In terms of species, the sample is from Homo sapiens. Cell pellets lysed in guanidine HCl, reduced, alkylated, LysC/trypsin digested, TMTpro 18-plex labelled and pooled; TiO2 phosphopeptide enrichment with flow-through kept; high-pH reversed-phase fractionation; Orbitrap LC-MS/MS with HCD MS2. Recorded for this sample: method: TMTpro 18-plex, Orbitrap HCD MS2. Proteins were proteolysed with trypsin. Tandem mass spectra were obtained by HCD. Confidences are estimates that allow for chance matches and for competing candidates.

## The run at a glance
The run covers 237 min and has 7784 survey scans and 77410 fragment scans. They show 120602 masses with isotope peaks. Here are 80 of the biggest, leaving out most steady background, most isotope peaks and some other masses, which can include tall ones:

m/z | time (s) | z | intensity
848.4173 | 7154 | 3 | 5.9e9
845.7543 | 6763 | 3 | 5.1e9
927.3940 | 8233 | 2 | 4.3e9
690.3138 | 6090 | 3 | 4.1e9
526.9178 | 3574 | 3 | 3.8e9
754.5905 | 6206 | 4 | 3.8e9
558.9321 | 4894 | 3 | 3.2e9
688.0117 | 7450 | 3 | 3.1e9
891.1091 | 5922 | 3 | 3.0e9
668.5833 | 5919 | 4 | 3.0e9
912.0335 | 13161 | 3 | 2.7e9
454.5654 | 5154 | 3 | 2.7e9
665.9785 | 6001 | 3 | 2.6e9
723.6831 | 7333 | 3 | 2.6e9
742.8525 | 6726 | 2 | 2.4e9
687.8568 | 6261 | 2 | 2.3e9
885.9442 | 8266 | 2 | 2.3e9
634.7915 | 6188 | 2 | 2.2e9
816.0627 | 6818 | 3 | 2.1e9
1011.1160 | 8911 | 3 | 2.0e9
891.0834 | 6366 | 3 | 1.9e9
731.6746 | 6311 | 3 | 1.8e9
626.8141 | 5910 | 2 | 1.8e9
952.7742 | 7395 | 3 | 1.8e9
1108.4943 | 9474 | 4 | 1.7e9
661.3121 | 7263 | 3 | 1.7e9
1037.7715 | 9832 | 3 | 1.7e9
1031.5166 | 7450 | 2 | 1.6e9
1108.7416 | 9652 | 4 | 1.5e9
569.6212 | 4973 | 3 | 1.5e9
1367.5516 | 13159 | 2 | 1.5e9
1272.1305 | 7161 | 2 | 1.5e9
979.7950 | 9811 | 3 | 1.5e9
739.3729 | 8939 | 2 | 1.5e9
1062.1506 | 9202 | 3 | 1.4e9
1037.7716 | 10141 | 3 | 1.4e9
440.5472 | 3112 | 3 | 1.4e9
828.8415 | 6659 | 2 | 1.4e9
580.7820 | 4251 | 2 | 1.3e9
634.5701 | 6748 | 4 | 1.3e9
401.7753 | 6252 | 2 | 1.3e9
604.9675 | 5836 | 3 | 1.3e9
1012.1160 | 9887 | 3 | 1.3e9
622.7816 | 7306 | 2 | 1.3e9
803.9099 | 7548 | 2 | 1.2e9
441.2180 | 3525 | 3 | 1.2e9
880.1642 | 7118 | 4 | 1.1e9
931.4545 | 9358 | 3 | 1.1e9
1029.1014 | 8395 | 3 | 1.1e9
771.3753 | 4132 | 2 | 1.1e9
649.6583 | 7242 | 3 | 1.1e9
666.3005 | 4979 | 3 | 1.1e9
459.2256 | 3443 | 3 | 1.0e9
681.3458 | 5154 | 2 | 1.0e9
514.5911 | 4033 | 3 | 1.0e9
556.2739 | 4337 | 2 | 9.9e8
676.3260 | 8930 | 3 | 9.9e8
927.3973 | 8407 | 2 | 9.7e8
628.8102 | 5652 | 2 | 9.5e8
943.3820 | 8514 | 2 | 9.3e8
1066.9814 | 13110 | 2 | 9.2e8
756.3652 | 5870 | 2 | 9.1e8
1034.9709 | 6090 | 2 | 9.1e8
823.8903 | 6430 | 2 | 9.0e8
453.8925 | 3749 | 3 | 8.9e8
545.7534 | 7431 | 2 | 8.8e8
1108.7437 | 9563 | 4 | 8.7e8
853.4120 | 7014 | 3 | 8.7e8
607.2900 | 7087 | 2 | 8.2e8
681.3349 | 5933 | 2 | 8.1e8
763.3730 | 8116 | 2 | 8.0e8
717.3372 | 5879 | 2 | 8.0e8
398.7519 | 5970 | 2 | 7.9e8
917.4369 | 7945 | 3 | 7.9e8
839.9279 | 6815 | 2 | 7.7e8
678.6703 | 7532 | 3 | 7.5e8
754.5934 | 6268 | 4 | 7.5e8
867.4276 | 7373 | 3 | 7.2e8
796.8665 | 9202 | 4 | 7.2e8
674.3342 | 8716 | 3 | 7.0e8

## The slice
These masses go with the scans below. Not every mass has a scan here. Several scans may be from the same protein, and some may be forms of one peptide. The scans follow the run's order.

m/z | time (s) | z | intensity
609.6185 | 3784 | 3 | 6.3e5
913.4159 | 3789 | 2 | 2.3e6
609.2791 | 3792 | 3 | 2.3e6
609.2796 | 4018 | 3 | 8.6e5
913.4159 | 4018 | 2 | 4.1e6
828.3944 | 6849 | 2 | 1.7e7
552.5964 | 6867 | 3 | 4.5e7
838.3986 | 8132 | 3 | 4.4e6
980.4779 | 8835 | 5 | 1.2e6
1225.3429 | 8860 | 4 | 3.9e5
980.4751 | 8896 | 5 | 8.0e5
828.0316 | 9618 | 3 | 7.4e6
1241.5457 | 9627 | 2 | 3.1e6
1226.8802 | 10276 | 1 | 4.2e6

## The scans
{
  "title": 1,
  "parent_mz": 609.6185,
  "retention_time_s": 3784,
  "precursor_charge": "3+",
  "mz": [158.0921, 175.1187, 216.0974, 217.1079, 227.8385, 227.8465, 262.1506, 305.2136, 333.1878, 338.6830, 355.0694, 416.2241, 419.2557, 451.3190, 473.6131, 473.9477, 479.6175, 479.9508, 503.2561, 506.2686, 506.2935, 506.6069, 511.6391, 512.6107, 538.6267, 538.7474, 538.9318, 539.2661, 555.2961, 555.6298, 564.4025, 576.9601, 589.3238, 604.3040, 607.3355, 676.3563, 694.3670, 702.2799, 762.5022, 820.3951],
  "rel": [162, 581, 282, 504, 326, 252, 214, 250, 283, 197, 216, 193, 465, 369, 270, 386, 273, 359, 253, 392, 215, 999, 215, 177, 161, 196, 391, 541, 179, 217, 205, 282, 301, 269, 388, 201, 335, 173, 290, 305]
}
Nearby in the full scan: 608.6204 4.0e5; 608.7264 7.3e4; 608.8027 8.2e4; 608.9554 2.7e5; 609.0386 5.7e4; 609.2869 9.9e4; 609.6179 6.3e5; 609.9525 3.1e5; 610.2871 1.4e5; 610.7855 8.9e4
Likeliest peptide: [TMTpro]-NSTSSQSQTST[Phospho]ASR as its M+1 isotope
Estimated confidence: 0.75
Close rivals: [TMTpro]-NSTSSQSQTS[Phospho]TASR as its M+1 isotope - 0.05
Source protein: Pre-mRNA 3'-end-processing factor FIP1 (FIP1L1, Q6UN15)
Matched peaks for the first candidate:
y1-NH3+: 158.0921
y1+: 175.1187
y2+: 262.1506
tag ion: 305.2136
y3+: 333.1878
y4-H3PO4+: 416.2241
b1+: 419.2557
y5-H3PO4+: 503.2561
b2+: 506.2935
b3-H2O+: 589.3238
y6-H3PO4+: 604.3040
b3+: 607.3355
b4-H2O+: 676.3563
b4+: 694.3670
y6+: 702.2799

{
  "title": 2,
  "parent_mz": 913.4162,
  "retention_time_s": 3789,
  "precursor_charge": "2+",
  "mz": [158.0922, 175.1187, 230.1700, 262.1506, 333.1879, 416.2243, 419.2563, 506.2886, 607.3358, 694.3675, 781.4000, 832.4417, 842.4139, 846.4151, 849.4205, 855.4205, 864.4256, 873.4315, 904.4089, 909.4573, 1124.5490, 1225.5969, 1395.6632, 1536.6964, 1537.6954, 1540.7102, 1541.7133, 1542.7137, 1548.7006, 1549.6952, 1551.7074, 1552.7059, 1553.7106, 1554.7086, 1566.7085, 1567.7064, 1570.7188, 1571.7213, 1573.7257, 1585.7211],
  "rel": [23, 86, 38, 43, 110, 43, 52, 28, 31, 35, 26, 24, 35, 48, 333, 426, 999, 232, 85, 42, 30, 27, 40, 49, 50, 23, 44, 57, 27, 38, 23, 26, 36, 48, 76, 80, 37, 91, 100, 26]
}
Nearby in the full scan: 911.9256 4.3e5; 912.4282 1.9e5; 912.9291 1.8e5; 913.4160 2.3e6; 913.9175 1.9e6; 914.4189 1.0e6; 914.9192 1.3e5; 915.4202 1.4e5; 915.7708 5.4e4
Likeliest peptide: [TMTpro]-NSTSSQSQTST[Phospho]ASR
Estimated confidence: 0.85
Close rivals: [TMTpro]-NSTSSQSQTS[Phospho]TASR - 0.10
Source protein: Pre-mRNA 3'-end-processing factor FIP1 (FIP1L1, Q6UN15)
Matched peaks for the first candidate:
y1-NH3+: 158.0922
y1+: 175.1187
y2+: 262.1506
y3+: 333.1879
y4-H3PO4+: 416.2243
b1+: 419.2563
b2+: 506.2886
b3+: 607.3358
b4+: 694.3675
b5+: 781.4000
precursor-H3PO4++: 864.4256
precursor-H2O++: 904.4089
b6+: 909.4573
b8+: 1124.5490
b9+: 1225.5969
b11-H3PO4+: 1395.6632

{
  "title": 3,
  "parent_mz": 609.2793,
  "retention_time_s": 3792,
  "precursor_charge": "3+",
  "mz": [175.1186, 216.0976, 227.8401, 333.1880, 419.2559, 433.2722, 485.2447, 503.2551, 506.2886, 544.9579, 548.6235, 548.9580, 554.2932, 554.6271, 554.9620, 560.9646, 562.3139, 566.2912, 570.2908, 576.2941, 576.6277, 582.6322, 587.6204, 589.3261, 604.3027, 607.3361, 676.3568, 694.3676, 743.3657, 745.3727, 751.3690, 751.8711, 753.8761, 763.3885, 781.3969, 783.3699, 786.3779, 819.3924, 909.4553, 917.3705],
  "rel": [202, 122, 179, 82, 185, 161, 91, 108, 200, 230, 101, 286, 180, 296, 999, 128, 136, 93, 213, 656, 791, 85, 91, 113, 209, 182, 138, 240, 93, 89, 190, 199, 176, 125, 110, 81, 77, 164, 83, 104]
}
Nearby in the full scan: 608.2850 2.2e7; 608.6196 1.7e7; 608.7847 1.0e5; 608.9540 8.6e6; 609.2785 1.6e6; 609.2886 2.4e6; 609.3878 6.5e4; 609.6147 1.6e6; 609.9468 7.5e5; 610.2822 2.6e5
Likeliest peptide: [TMTpro]-NSTSSQSQTST[Phospho]ASR
Estimated confidence: 0.40
Close rivals: [TMTpro]-NSTSSQSQTS[Phospho]TASR - 0.40; [TMTpro]-NSTSSQSQTSTAS[Phospho]R - 0.10; [TMTpro]-NSTSSQSQT[Phospho]STASR - 0.05
Source protein: Pre-mRNA 3'-end-processing factor FIP1 (FIP1L1, Q6UN15)
Matched peaks for the first candidate:
y1+: 175.1186
y3+: 333.1880
b1+: 419.2559
y5-H3PO4+: 503.2551
b2+: 506.2886
b3-H2O+: 589.3261
y6-H3PO4+: 604.3027
b3+: 607.3361
b4-H2O+: 676.3568
b4+: 694.3676
b5-H2O+: 763.3885
b5+: 781.3969
y8-H3PO4+: 819.3924
b6+: 909.4553
y8+: 917.3705

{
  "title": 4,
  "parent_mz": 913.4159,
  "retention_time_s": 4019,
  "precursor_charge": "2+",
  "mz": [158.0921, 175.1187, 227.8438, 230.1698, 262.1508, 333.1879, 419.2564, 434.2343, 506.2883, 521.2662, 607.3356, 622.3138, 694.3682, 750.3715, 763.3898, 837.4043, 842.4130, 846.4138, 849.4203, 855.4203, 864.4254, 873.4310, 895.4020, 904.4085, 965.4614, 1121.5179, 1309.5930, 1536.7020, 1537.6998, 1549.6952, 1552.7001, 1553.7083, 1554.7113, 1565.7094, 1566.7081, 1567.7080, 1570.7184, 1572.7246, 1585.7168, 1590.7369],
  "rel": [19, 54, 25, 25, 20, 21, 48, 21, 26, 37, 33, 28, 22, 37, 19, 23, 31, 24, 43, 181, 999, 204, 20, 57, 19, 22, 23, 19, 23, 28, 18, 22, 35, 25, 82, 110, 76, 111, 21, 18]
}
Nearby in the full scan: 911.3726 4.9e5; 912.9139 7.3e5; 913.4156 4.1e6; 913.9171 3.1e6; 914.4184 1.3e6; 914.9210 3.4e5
Same precursor as scan 2, but 4 min later. A modification may sit on another residue here, which would move the fragments between the two sites. Shared peaks include that scan's b1+, b2+, b3+, b4+, y1+, y2+ and y3+.
Likeliest peptide: [TMTpro]-NSTSS[Phospho]QSQTSTASR
Estimated confidence: 0.95
Close rivals: [TMTpro]-NSTS[Phospho]SQSQTSTASR - 0.05
Source protein: Pre-mRNA 3'-end-processing factor FIP1 (FIP1L1, Q6UN15)
Matched peaks for the first candidate:
y1-NH3+: 158.0921
y1+: 175.1187
y2+: 262.1508
y3+: 333.1879
b1+: 419.2564
y4+: 434.2343
b2+: 506.2883
y5+: 521.2662
b3+: 607.3356
y6+: 622.3138
b4+: 694.3682
y7+: 750.3715
b5-H3PO4+: 763.3898
y8+: 837.4043
precursor-H3PO4++: 864.4254
precursor-H2O++: 904.4085
y9+: 965.4614
y11-H3PO4+: 1121.5179
y13-H3PO4+: 1309.5930

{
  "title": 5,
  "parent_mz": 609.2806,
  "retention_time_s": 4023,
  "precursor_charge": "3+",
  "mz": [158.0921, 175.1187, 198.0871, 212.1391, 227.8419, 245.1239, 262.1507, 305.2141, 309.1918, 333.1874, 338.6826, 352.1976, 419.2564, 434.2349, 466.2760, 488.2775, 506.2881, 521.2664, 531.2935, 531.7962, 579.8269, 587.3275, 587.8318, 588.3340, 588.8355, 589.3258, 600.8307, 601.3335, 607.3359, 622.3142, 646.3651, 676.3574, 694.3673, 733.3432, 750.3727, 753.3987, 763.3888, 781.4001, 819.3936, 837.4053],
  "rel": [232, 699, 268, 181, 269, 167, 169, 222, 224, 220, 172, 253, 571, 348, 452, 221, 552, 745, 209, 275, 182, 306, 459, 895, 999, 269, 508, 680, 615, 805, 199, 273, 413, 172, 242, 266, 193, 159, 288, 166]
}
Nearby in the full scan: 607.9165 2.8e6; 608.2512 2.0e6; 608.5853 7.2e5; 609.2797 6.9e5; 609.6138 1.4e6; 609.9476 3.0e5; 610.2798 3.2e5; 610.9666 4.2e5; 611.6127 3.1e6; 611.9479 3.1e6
The same neutral mass as scan 2, in a different charge state, but 4 min later. A modification may sit on another residue here, which would move the fragments between the two sites. Recurring here: scan 2's b1+, b2+, b3+, b4+, b5+, y1+, y2+ and y3+.
Likeliest peptide: [TMTpro]-NSTSSQS[Phospho]QTSTASR
Estimated confidence: 0.90
Close rivals: [TMTpro]-NSTSS[Phospho]QSQTSTASR - 0.05
Source protein: Pre-mRNA 3'-end-processing factor FIP1 (FIP1L1, Q6UN15)
Matched peaks for the first candidate:
y1-NH3+: 158.0921
y1+: 175.1187
y2-NH3+: 245.1239
y2+: 262.1507
tag ion: 305.2141
y3+: 333.1874
b1+: 419.2564
y4+: 434.2349
b2-H2O+: 488.2775
b2+: 506.2881
y5+: 521.2664
b3-H2O+: 589.3258
b3+: 607.3359
y6+: 622.3142
b4-H2O+: 676.3574
b4+: 694.3673
y7-NH3+: 733.3432
y7+: 750.3727
b5-H2O+: 763.3888
b5+: 781.4001
y8-H3PO4+: 819.3936

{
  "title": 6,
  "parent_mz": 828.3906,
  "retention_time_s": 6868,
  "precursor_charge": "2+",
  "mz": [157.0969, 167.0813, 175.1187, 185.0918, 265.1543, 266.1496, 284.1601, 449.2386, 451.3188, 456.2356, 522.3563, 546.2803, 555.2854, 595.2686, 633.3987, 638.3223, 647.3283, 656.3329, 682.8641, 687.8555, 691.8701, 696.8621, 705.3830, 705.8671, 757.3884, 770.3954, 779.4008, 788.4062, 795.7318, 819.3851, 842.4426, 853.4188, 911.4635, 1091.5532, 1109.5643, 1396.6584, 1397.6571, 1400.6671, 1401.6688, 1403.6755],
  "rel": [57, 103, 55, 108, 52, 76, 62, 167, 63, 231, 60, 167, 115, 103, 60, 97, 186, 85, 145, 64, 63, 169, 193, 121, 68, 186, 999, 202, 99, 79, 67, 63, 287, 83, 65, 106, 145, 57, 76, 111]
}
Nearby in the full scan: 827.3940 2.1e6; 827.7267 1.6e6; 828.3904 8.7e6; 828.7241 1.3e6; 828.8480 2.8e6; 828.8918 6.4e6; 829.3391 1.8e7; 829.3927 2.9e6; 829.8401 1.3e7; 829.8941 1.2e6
Likeliest peptide: [TMTpro]-ERDHS[Phospho]PTPSVF
Estimated confidence: 0.95
Source protein: Pre-mRNA 3'-end-processing factor FIP1 (FIP1L1, Q6UN15)
Matched peaks:
int. PS-CO: 157.0969
int. PS-H2O: 167.0813
int. PS: 185.0918
y2+: 265.1543
int. PSV-H2O: 266.1496
int. PSV: 284.1601
y4+: 449.2386
b5-H3PO4++: 456.2356
b7-H3PO4++: 555.2854
b7-H2O++: 595.2686
b10-H3PO4++: 696.8621
b3+: 705.3830
precursor-H3PO4++: 779.4008
precursor-H2O++: 819.3851
b4+: 842.4426
y8-H3PO4+: 853.4188
b5-H3PO4+: 911.4635
b7-H3PO4+: 1109.5643

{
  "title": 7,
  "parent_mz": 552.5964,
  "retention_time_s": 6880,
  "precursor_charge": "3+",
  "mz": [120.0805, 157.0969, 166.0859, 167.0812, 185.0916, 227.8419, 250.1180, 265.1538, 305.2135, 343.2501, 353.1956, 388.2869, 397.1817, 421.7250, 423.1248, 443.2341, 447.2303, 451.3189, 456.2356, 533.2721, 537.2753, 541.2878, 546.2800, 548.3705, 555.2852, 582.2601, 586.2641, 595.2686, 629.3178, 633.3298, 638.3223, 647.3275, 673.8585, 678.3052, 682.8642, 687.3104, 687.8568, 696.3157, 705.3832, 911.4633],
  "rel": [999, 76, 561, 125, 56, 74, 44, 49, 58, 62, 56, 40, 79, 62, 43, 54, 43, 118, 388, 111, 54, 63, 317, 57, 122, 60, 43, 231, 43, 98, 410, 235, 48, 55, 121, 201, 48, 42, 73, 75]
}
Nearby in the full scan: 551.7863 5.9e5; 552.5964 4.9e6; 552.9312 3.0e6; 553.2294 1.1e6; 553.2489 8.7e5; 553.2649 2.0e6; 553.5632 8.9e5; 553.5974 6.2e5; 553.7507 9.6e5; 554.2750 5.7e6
Likeliest peptide: [TMTpro]-ERDHS[Phospho]PTPSVF
Estimated confidence: 0.85
Close rivals: [TMTpro]-ERDHSPT[Phospho]PSVF - 0.15
Source protein: Pre-mRNA 3'-end-processing factor FIP1 (FIP1L1, Q6UN15)
Matched peaks for the first candidate:
imm. F: 120.0805
int. PS-CO: 157.0969
y1+: 166.0859
int. PS-H2O: 167.0812
int. PS: 185.0916
y2+: 265.1538
tag ion: 305.2135
b3++: 353.1956
b4++: 421.7250
b5-H3PO4++: 456.2356
b7-H3PO4++: 555.2852
b7-H2O++: 595.2686
b9-H2O++: 687.3104
b9++: 696.3157
b3+: 705.3832
b5-H3PO4+: 911.4633

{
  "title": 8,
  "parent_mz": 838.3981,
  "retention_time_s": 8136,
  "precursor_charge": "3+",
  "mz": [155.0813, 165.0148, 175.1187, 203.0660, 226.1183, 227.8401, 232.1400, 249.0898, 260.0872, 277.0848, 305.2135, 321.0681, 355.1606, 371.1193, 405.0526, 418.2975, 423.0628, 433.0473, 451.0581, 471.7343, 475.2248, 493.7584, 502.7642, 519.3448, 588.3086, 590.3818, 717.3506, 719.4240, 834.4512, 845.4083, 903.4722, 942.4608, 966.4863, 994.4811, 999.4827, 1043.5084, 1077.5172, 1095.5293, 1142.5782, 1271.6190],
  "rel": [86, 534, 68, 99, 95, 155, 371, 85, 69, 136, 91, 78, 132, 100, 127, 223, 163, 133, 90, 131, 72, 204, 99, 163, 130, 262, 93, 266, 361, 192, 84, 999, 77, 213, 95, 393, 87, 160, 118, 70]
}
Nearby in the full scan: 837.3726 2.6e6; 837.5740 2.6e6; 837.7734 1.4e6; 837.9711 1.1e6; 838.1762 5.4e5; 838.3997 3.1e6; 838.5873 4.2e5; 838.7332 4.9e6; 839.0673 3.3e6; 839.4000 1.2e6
Likeliest peptide: [TMTpro]-ITAEDC[Carbamidomethyl]TM[Oxidation]EVTPGAEIQDGR
Estimated confidence: 0.99
Source protein: Pre-mRNA 3'-end-processing factor FIP1 (FIP1L1, Q6UN15)
Matched peaks:
int. PG: 155.0813
y1+: 175.1187
int. PGA: 226.1183
y2+: 232.1400
int. TM[Oxidation]: 249.0898
int. M[Oxidation]E: 277.0848
tag ion: 305.2135
int. PGAE: 355.1606
b1+: 418.2975
y9++: 471.7343
y4+: 475.2248
b2+: 519.3448
y5+: 588.3086
b3+: 590.3818
y6+: 717.3506
b4+: 719.4240
b5+: 834.4512
y8+: 845.4083
y9+: 942.4608
a6+: 966.4863
b6+: 994.4811
y10+: 1043.5084
b7-H2O+: 1077.5172
b7+: 1095.5293
y11+: 1142.5782
y12+: 1271.6190

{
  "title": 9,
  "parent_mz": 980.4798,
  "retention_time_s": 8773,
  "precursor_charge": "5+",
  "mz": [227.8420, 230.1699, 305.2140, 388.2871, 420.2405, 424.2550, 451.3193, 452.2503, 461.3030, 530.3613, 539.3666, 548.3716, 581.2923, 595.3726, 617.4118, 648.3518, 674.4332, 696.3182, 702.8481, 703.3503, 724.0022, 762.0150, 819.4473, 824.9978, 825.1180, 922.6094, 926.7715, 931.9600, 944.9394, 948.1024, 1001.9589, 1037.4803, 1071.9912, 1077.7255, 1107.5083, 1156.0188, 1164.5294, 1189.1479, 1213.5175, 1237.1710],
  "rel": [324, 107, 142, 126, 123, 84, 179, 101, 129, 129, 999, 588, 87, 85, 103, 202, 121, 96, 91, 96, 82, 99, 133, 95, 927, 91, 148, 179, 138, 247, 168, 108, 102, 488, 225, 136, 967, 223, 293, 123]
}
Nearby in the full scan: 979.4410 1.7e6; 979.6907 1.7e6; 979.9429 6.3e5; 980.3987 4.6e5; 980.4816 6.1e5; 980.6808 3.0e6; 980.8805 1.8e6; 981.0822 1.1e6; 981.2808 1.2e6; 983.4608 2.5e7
Likeliest peptide: [TMTpro]-DLDENEVERPEEENAS[Phospho]ANPPSGIEDETAENGVPK[TMTpro]PK[TMTpro]
Estimated confidence: 0.90
Source protein: Pre-mRNA 3'-end-processing factor FIP1 (FIP1L1, Q6UN15)
Matched peaks:
tag ion: 305.2140
b1+: 420.2405
y1+: 451.3193
int. PPSGI: 452.2503
y2-H2O+: 530.3613
y4++: 539.3666
y2+: 548.3716
int. PPSGIE: 581.2923
y6++: 617.4118
b3+: 648.3518
y7++: 674.4332
b9++: 702.8481
b9++ isotope: 703.3503
y10++: 824.9978
y18+++: 825.1180
b13++: 944.9394
b14++: 1001.9589
b15++: 1037.4803
b16-H3PO4++: 1071.9912
y4+: 1077.7255
b17-H3PO4++: 1107.5083
b18-H3PO4++: 1164.5294
b18++: 1213.5175
y18++: 1237.1710

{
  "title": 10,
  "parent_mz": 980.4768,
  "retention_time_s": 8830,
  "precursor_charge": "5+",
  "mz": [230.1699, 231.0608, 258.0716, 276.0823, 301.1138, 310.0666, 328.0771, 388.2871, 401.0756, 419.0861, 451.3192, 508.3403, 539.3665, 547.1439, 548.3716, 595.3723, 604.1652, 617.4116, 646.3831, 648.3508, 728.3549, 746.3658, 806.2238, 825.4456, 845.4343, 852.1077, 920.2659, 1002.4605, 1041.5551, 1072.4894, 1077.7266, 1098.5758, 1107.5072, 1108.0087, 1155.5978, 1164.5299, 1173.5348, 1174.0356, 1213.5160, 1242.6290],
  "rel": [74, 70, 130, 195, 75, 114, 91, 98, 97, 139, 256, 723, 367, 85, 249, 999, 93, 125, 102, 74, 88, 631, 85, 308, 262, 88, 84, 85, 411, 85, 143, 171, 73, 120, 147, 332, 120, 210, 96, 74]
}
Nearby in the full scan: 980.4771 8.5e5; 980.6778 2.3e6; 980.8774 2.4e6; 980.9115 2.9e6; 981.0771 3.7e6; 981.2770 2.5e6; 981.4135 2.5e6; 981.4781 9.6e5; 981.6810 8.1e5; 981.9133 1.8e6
Same precursor as scan 9. Recurring here: that scan's b3+, b18++, y1+, y2+, y4+, y4++ and y6++.
Likeliest peptide: [TMTpro]-DLDENEVERPEEENAS[Phospho]ANPPSGIEDETAENGVPK[TMTpro]PK[TMTpro]
Estimated confidence: 0.55
Source protein: Pre-mRNA 3'-end-processing factor FIP1 (FIP1L1, Q6UN15), if the peptide is right
Matched peaks:
int. ENG: 301.1138
y1+: 451.3192
y4++: 539.3665
y2+: 548.3716
y6++: 617.4116
b3+: 648.3508
b6-H2O+: 1002.4605
y4+: 1077.7266
b17-H3PO4++: 1107.5072
b17-H3PO4++ isotope: 1108.0087
b18-H3PO4++: 1164.5299
b18++: 1213.5160

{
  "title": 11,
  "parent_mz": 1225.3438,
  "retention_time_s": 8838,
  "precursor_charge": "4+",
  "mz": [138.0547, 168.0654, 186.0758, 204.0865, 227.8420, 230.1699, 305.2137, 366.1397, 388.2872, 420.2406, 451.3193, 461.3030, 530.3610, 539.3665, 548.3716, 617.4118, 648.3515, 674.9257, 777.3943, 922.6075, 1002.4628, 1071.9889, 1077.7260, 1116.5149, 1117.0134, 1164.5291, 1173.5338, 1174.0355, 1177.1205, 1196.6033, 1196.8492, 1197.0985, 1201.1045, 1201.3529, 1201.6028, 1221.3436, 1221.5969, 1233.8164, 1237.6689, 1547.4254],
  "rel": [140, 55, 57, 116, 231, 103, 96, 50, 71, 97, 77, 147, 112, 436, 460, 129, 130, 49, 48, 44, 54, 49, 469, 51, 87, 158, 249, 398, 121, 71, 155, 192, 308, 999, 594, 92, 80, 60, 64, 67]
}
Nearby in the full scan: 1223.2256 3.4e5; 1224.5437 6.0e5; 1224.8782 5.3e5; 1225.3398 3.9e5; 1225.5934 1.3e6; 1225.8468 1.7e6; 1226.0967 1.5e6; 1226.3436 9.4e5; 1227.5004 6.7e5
Likeliest peptide: [TMTpro]-DLDENEVERPEEENASANPPS[Phospho]GIEDETAENGVPK[TMTpro]PK[TMTpro]
Estimated confidence: 0.35
Close rivals: [TMTpro]-DLDENEVERPEEENAS[Phospho]ANPPSGIEDETAENGVPK[TMTpro]PK[TMTpro] - 0.35; [TMTpro]-DLDENEVERPEEENASANPPSGIEDET[Phospho]AENGVPK[TMTpro]PK[TMTpro] - 0.20
Source protein: Pre-mRNA 3'-end-processing factor FIP1 (FIP1L1, Q6UN15)
Matched peaks for the first candidate:
tag ion: 305.2137
b1+: 420.2406
y1+: 451.3193
y2-H2O+: 530.3610
y4++: 539.3665
y2+: 548.3716
y6++: 617.4118
b3+: 648.3515
b4+: 777.3943
b6-H2O+: 1002.4628
b16-H2O++: 1071.9889
y4+: 1077.7260
b17++: 1116.5149
b17++ isotope: 1117.0134
b18-H2O++: 1164.5291
b18++: 1173.5338
b18++ isotope: 1174.0355
y6+: 1233.8164

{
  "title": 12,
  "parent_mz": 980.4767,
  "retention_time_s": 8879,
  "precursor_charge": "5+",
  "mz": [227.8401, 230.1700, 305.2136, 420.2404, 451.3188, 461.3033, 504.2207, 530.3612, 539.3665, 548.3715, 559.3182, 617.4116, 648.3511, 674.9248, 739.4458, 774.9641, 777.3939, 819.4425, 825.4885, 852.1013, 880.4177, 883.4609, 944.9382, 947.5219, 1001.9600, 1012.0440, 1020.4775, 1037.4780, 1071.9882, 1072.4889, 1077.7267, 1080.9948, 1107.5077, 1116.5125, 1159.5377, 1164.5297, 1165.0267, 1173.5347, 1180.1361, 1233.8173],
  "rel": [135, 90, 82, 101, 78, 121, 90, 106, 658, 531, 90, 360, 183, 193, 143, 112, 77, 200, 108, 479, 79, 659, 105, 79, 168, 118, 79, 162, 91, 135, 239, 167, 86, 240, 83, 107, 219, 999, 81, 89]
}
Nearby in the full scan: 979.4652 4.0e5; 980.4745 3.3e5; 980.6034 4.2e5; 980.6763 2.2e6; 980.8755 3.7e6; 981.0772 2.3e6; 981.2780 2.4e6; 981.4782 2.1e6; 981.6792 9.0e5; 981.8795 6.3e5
The same precursor as scan 9, but 2 min later. A modification may sit on another residue here, which would move the fragments between the two sites. Recurring here: scan 9's b13++, b14++, b15++, y1+, y2+, y4+, y4++ and y6++.
Likeliest peptide: [TMTpro]-DLDENEVERPEEENASANPPS[Phospho]GIEDETAENGVPK[TMTpro]PK[TMTpro]
Estimated confidence: 0.55
Close rivals: [TMTpro]-DLDENEVERPEEENASANPPSGIEDET[Phospho]AENGVPK[TMTpro]PK[TMTpro] - 0.30
Source protein: Pre-mRNA 3'-end-processing factor FIP1 (FIP1L1, Q6UN15)
Matched peaks for the first candidate:
tag ion: 305.2136
b1+: 420.2404
y1+: 451.3188
y2-H2O+: 530.3612
y4++: 539.3665
y2+: 548.3715
y6++: 617.4116
b3+: 648.3511
b4+: 777.3939
b12++: 880.4177
b13++: 944.9382
b14++: 1001.9600
b6+: 1020.4775
b15++: 1037.4780
b16-H2O++: 1071.9882
b16-NH3++: 1072.4889
y4+: 1077.7267
b16++: 1080.9948
b17-H2O++: 1107.5077
b17++: 1116.5125
b18-H2O++: 1164.5297
b18-NH3++: 1165.0267
b18++: 1173.5347
y6+: 1233.8173

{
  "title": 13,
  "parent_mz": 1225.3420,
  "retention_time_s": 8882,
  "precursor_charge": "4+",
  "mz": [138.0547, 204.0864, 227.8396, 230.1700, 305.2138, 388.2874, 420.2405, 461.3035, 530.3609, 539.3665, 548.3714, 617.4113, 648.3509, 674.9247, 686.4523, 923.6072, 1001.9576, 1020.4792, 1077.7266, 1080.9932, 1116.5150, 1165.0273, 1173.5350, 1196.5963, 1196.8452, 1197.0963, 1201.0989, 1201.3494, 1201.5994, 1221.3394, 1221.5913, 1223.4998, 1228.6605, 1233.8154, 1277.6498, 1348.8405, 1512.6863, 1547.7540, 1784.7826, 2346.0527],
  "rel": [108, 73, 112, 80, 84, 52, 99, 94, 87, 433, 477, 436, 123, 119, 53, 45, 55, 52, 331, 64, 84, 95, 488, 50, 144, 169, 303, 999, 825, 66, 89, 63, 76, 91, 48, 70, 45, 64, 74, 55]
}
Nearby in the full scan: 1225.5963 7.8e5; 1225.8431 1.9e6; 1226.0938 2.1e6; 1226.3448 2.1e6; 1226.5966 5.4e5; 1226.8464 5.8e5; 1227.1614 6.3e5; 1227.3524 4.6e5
Same neutral mass as scan 9, in a different charge state, but 2 min later. A modification may sit on another residue here, which would move the fragments between the two sites. Shared peaks include scan 9's b1+, b3+, b14++, y2+, y4+, y4++ and y6++.
Likeliest peptide: [TMTpro]-DLDENEVERPEEENASANPPS[Phospho]GIEDETAENGVPK[TMTpro]PK[TMTpro]
Estimated confidence: 0.60
Close rivals: [TMTpro]-DLDENEVERPEEENASANPPSGIEDET[Phospho]AENGVPK[TMTpro]PK[TMTpro] - 0.30
Source protein: Pre-mRNA 3'-end-processing factor FIP1 (FIP1L1, Q6UN15)
Matched peaks for the first candidate:
tag ion: 305.2138
b1+: 420.2405
y2-H2O+: 530.3609
y4++: 539.3665
y2+: 548.3714
y6++: 617.4113
b3+: 648.3509
int. GVPK[TMTpro]: 686.4523
b14++: 1001.9576
b6+: 1020.4792
y4+: 1077.7266
b16++: 1080.9932
b17++: 1116.5150
b18-NH3++: 1165.0273
b18++: 1173.5350
y6+: 1233.8154
b18+: 2346.0527

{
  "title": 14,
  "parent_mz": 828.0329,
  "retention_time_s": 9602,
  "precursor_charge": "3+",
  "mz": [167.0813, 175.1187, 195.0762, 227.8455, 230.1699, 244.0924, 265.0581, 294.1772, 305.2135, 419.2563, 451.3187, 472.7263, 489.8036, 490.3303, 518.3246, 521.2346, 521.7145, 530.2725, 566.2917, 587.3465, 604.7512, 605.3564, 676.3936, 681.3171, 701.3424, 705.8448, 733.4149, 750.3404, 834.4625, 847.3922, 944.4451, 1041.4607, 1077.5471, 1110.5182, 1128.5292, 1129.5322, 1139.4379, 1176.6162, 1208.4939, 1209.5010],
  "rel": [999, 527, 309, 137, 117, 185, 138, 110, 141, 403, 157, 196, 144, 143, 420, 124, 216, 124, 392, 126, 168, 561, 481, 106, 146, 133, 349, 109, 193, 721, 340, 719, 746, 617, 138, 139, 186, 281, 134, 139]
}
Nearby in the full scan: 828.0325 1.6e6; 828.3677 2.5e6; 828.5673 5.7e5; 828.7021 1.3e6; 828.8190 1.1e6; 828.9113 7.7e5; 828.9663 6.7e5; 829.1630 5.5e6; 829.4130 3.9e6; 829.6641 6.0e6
Likeliest peptide: [TMTpro]-NVSAGTQDVPS[Phospho]PPS[Phospho]DYVER
Estimated confidence: 0.99
Source protein: Occludin (OCLN, Q16625)
Matched peaks:
y1+: 175.1187
int. QD: 244.0924
int. PS[Phospho]: 265.0581
tag ion: 305.2135
b1+: 419.2563
y8-H3PO4++: 472.7263
a2+: 490.3303
b2+: 518.3246
y8++: 521.7145
y4+: 566.2917
b3-H2O+: 587.3465
y10-H3PO4++: 604.7512
b3+: 605.3564
b4+: 676.3936
y5+: 681.3171
b5+: 733.4149
y6-H3PO4+: 750.3404
b6+: 834.4625
y7-H3PO4+: 847.3922
y8-H3PO4+: 944.4451
b8+: 1077.5471
b9+: 1176.6162
y10-H3PO4+: 1208.4939
y10-H3PO4+ isotope: 1209.5010

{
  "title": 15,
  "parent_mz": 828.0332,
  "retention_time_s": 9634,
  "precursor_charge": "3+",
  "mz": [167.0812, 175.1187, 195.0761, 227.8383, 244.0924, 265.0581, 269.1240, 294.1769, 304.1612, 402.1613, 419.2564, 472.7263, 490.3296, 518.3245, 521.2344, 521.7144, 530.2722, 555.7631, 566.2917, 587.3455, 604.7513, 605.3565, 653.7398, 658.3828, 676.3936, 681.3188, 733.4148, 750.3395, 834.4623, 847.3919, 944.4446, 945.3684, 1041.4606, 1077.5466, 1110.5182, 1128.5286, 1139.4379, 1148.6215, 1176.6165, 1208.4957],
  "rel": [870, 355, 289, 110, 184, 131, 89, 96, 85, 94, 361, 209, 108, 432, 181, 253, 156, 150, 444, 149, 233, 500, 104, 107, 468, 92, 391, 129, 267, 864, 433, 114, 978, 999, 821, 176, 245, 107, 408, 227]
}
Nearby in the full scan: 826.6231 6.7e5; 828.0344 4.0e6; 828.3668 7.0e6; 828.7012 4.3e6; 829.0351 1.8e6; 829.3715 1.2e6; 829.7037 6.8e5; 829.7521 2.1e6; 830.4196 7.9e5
The same precursor as scan 14. Recurring here: that scan's b5+, b6+, b8+, b9+, y1+, y4+, y5+ and y8++.
Likeliest peptide: [TMTpro]-NVSAGTQDVPS[Phospho]PPS[Phospho]DYVER
Estimated confidence: 0.99
Source protein: Occludin (OCLN, Q16625)
Matched peaks:
y1+: 175.1187
int. QD: 244.0924
int. PS[Phospho]: 265.0581
y2+: 304.1612
int. GTQD: 402.1613
b1+: 419.2564
y8-H3PO4++: 472.7263
a2+: 490.3296
b2+: 518.3245
y8++: 521.7144
y4+: 566.2917
b3-H2O+: 587.3455
y10-H3PO4++: 604.7513
b3+: 605.3565
y10++: 653.7398
b4-H2O+: 658.3828
b4+: 676.3936
y5+: 681.3188
b5+: 733.4148
y6-H3PO4+: 750.3395
b6+: 834.4623
y7-H3PO4+: 847.3919
y8-H3PO4+: 944.4446
y7+: 945.3684
b8+: 1077.5466
a9+: 1148.6215
b9+: 1176.6165
y10-H3PO4+: 1208.4957

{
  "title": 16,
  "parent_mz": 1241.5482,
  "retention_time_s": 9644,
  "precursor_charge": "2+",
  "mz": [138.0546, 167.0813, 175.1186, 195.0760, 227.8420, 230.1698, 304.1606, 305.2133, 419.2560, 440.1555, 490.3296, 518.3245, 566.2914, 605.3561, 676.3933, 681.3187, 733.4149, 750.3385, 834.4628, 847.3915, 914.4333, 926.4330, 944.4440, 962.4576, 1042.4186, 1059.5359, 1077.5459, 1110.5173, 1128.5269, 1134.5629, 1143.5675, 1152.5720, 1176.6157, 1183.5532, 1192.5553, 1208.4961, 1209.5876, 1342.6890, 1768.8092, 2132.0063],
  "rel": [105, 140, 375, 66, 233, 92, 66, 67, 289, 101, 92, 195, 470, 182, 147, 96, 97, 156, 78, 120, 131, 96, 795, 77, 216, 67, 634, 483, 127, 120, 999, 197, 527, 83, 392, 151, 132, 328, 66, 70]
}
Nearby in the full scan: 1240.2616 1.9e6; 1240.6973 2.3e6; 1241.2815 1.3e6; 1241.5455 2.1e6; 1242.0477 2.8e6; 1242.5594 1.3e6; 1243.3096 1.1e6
Same neutral mass as scan 15, at another charge and at about the same time. The peaks in common include scan 15's b5+, b6+, b8+, b9+, y1+, y2+, y4+ and y5+.
Likeliest peptide: [TMTpro]-NVSAGTQDVPS[Phospho]PPS[Phospho]DYVER
Estimated confidence: 0.99
Source protein: Occludin (OCLN, Q16625)
Matched peaks:
y1+: 175.1186
y2+: 304.1606
tag ion: 305.2133
b1+: 419.2560
a2+: 490.3296
b2+: 518.3245
y4+: 566.2914
b3+: 605.3561
b4+: 676.3933
y5+: 681.3187
b5+: 733.4149
y6-H3PO4+: 750.3385
b6+: 834.4628
y7-H3PO4+: 847.3915
y8-H3PO4+: 944.4440
y8+: 1042.4186
b8-H2O+: 1059.5359
b8+: 1077.5459
b9+: 1176.6157
precursor-H3PO4++: 1192.5553
y10-H3PO4+: 1208.4961
b11-H3PO4+: 1342.6890

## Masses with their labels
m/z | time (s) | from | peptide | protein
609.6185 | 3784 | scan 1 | [TMTpro]-NSTSSQSQTST[Phospho]ASR as its M+1 isotope (site uncertain) | FIP1L1
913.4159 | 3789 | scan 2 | [TMTpro]-NSTSSQSQTST[Phospho]ASR (site uncertain) | FIP1L1
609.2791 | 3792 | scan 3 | [TMTpro]-NSTSSQSQTST[Phospho]ASR (site uncertain) | FIP1L1
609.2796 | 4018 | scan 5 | [TMTpro]-NSTSSQS[Phospho]QTSTASR (site uncertain) | FIP1L1
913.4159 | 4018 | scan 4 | [TMTpro]-NSTSS[Phospho]QSQTSTASR (site uncertain) | FIP1L1
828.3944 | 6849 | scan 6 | [TMTpro]-ERDHS[Phospho]PTPSVF | FIP1L1
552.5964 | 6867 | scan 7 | [TMTpro]-ERDHS[Phospho]PTPSVF (site uncertain) | FIP1L1
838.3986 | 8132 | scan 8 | [TMTpro]-ITAEDC[Carbamidomethyl]TM[Oxidation]EVTPGAEIQDGR | FIP1L1
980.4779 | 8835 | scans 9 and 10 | [TMTpro]-DLDENEVERPEEENAS[Phospho]ANPPSGIEDETAENGVPK[TMTpro]PK[TMTpro] | FIP1L1
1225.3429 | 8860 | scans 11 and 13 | [TMTpro]-DLDENEVERPEEENASANPPS[Phospho]GIEDETAENGVPK[TMTpro]PK[TMTpro] (site uncertain) | FIP1L1
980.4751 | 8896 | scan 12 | [TMTpro]-DLDENEVERPEEENASANPPS[Phospho]GIEDETAENGVPK[TMTpro]PK[TMTpro] (site uncertain) | FIP1L1
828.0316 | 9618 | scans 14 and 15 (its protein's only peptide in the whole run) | [TMTpro]-NVSAGTQDVPS[Phospho]PPS[Phospho]DYVER | OCLN (rests on one peptide)
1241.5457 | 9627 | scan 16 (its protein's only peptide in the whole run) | [TMTpro]-NVSAGTQDVPS[Phospho]PPS[Phospho]DYVER | OCLN (rests on one peptide)
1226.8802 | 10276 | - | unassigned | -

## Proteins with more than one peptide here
- Scans 1, 2, 3, 4, 5, 6, 7, 8, 9, 11, 12 and 13: 4 peptides of Pre-mRNA 3'-end-processing factor FIP1 (FIP1L1, Q6UN15). These scans cover residues 42-77, 211-230, 273-286 and 488-498 of its 594 residues. Scan 10 may belong here too.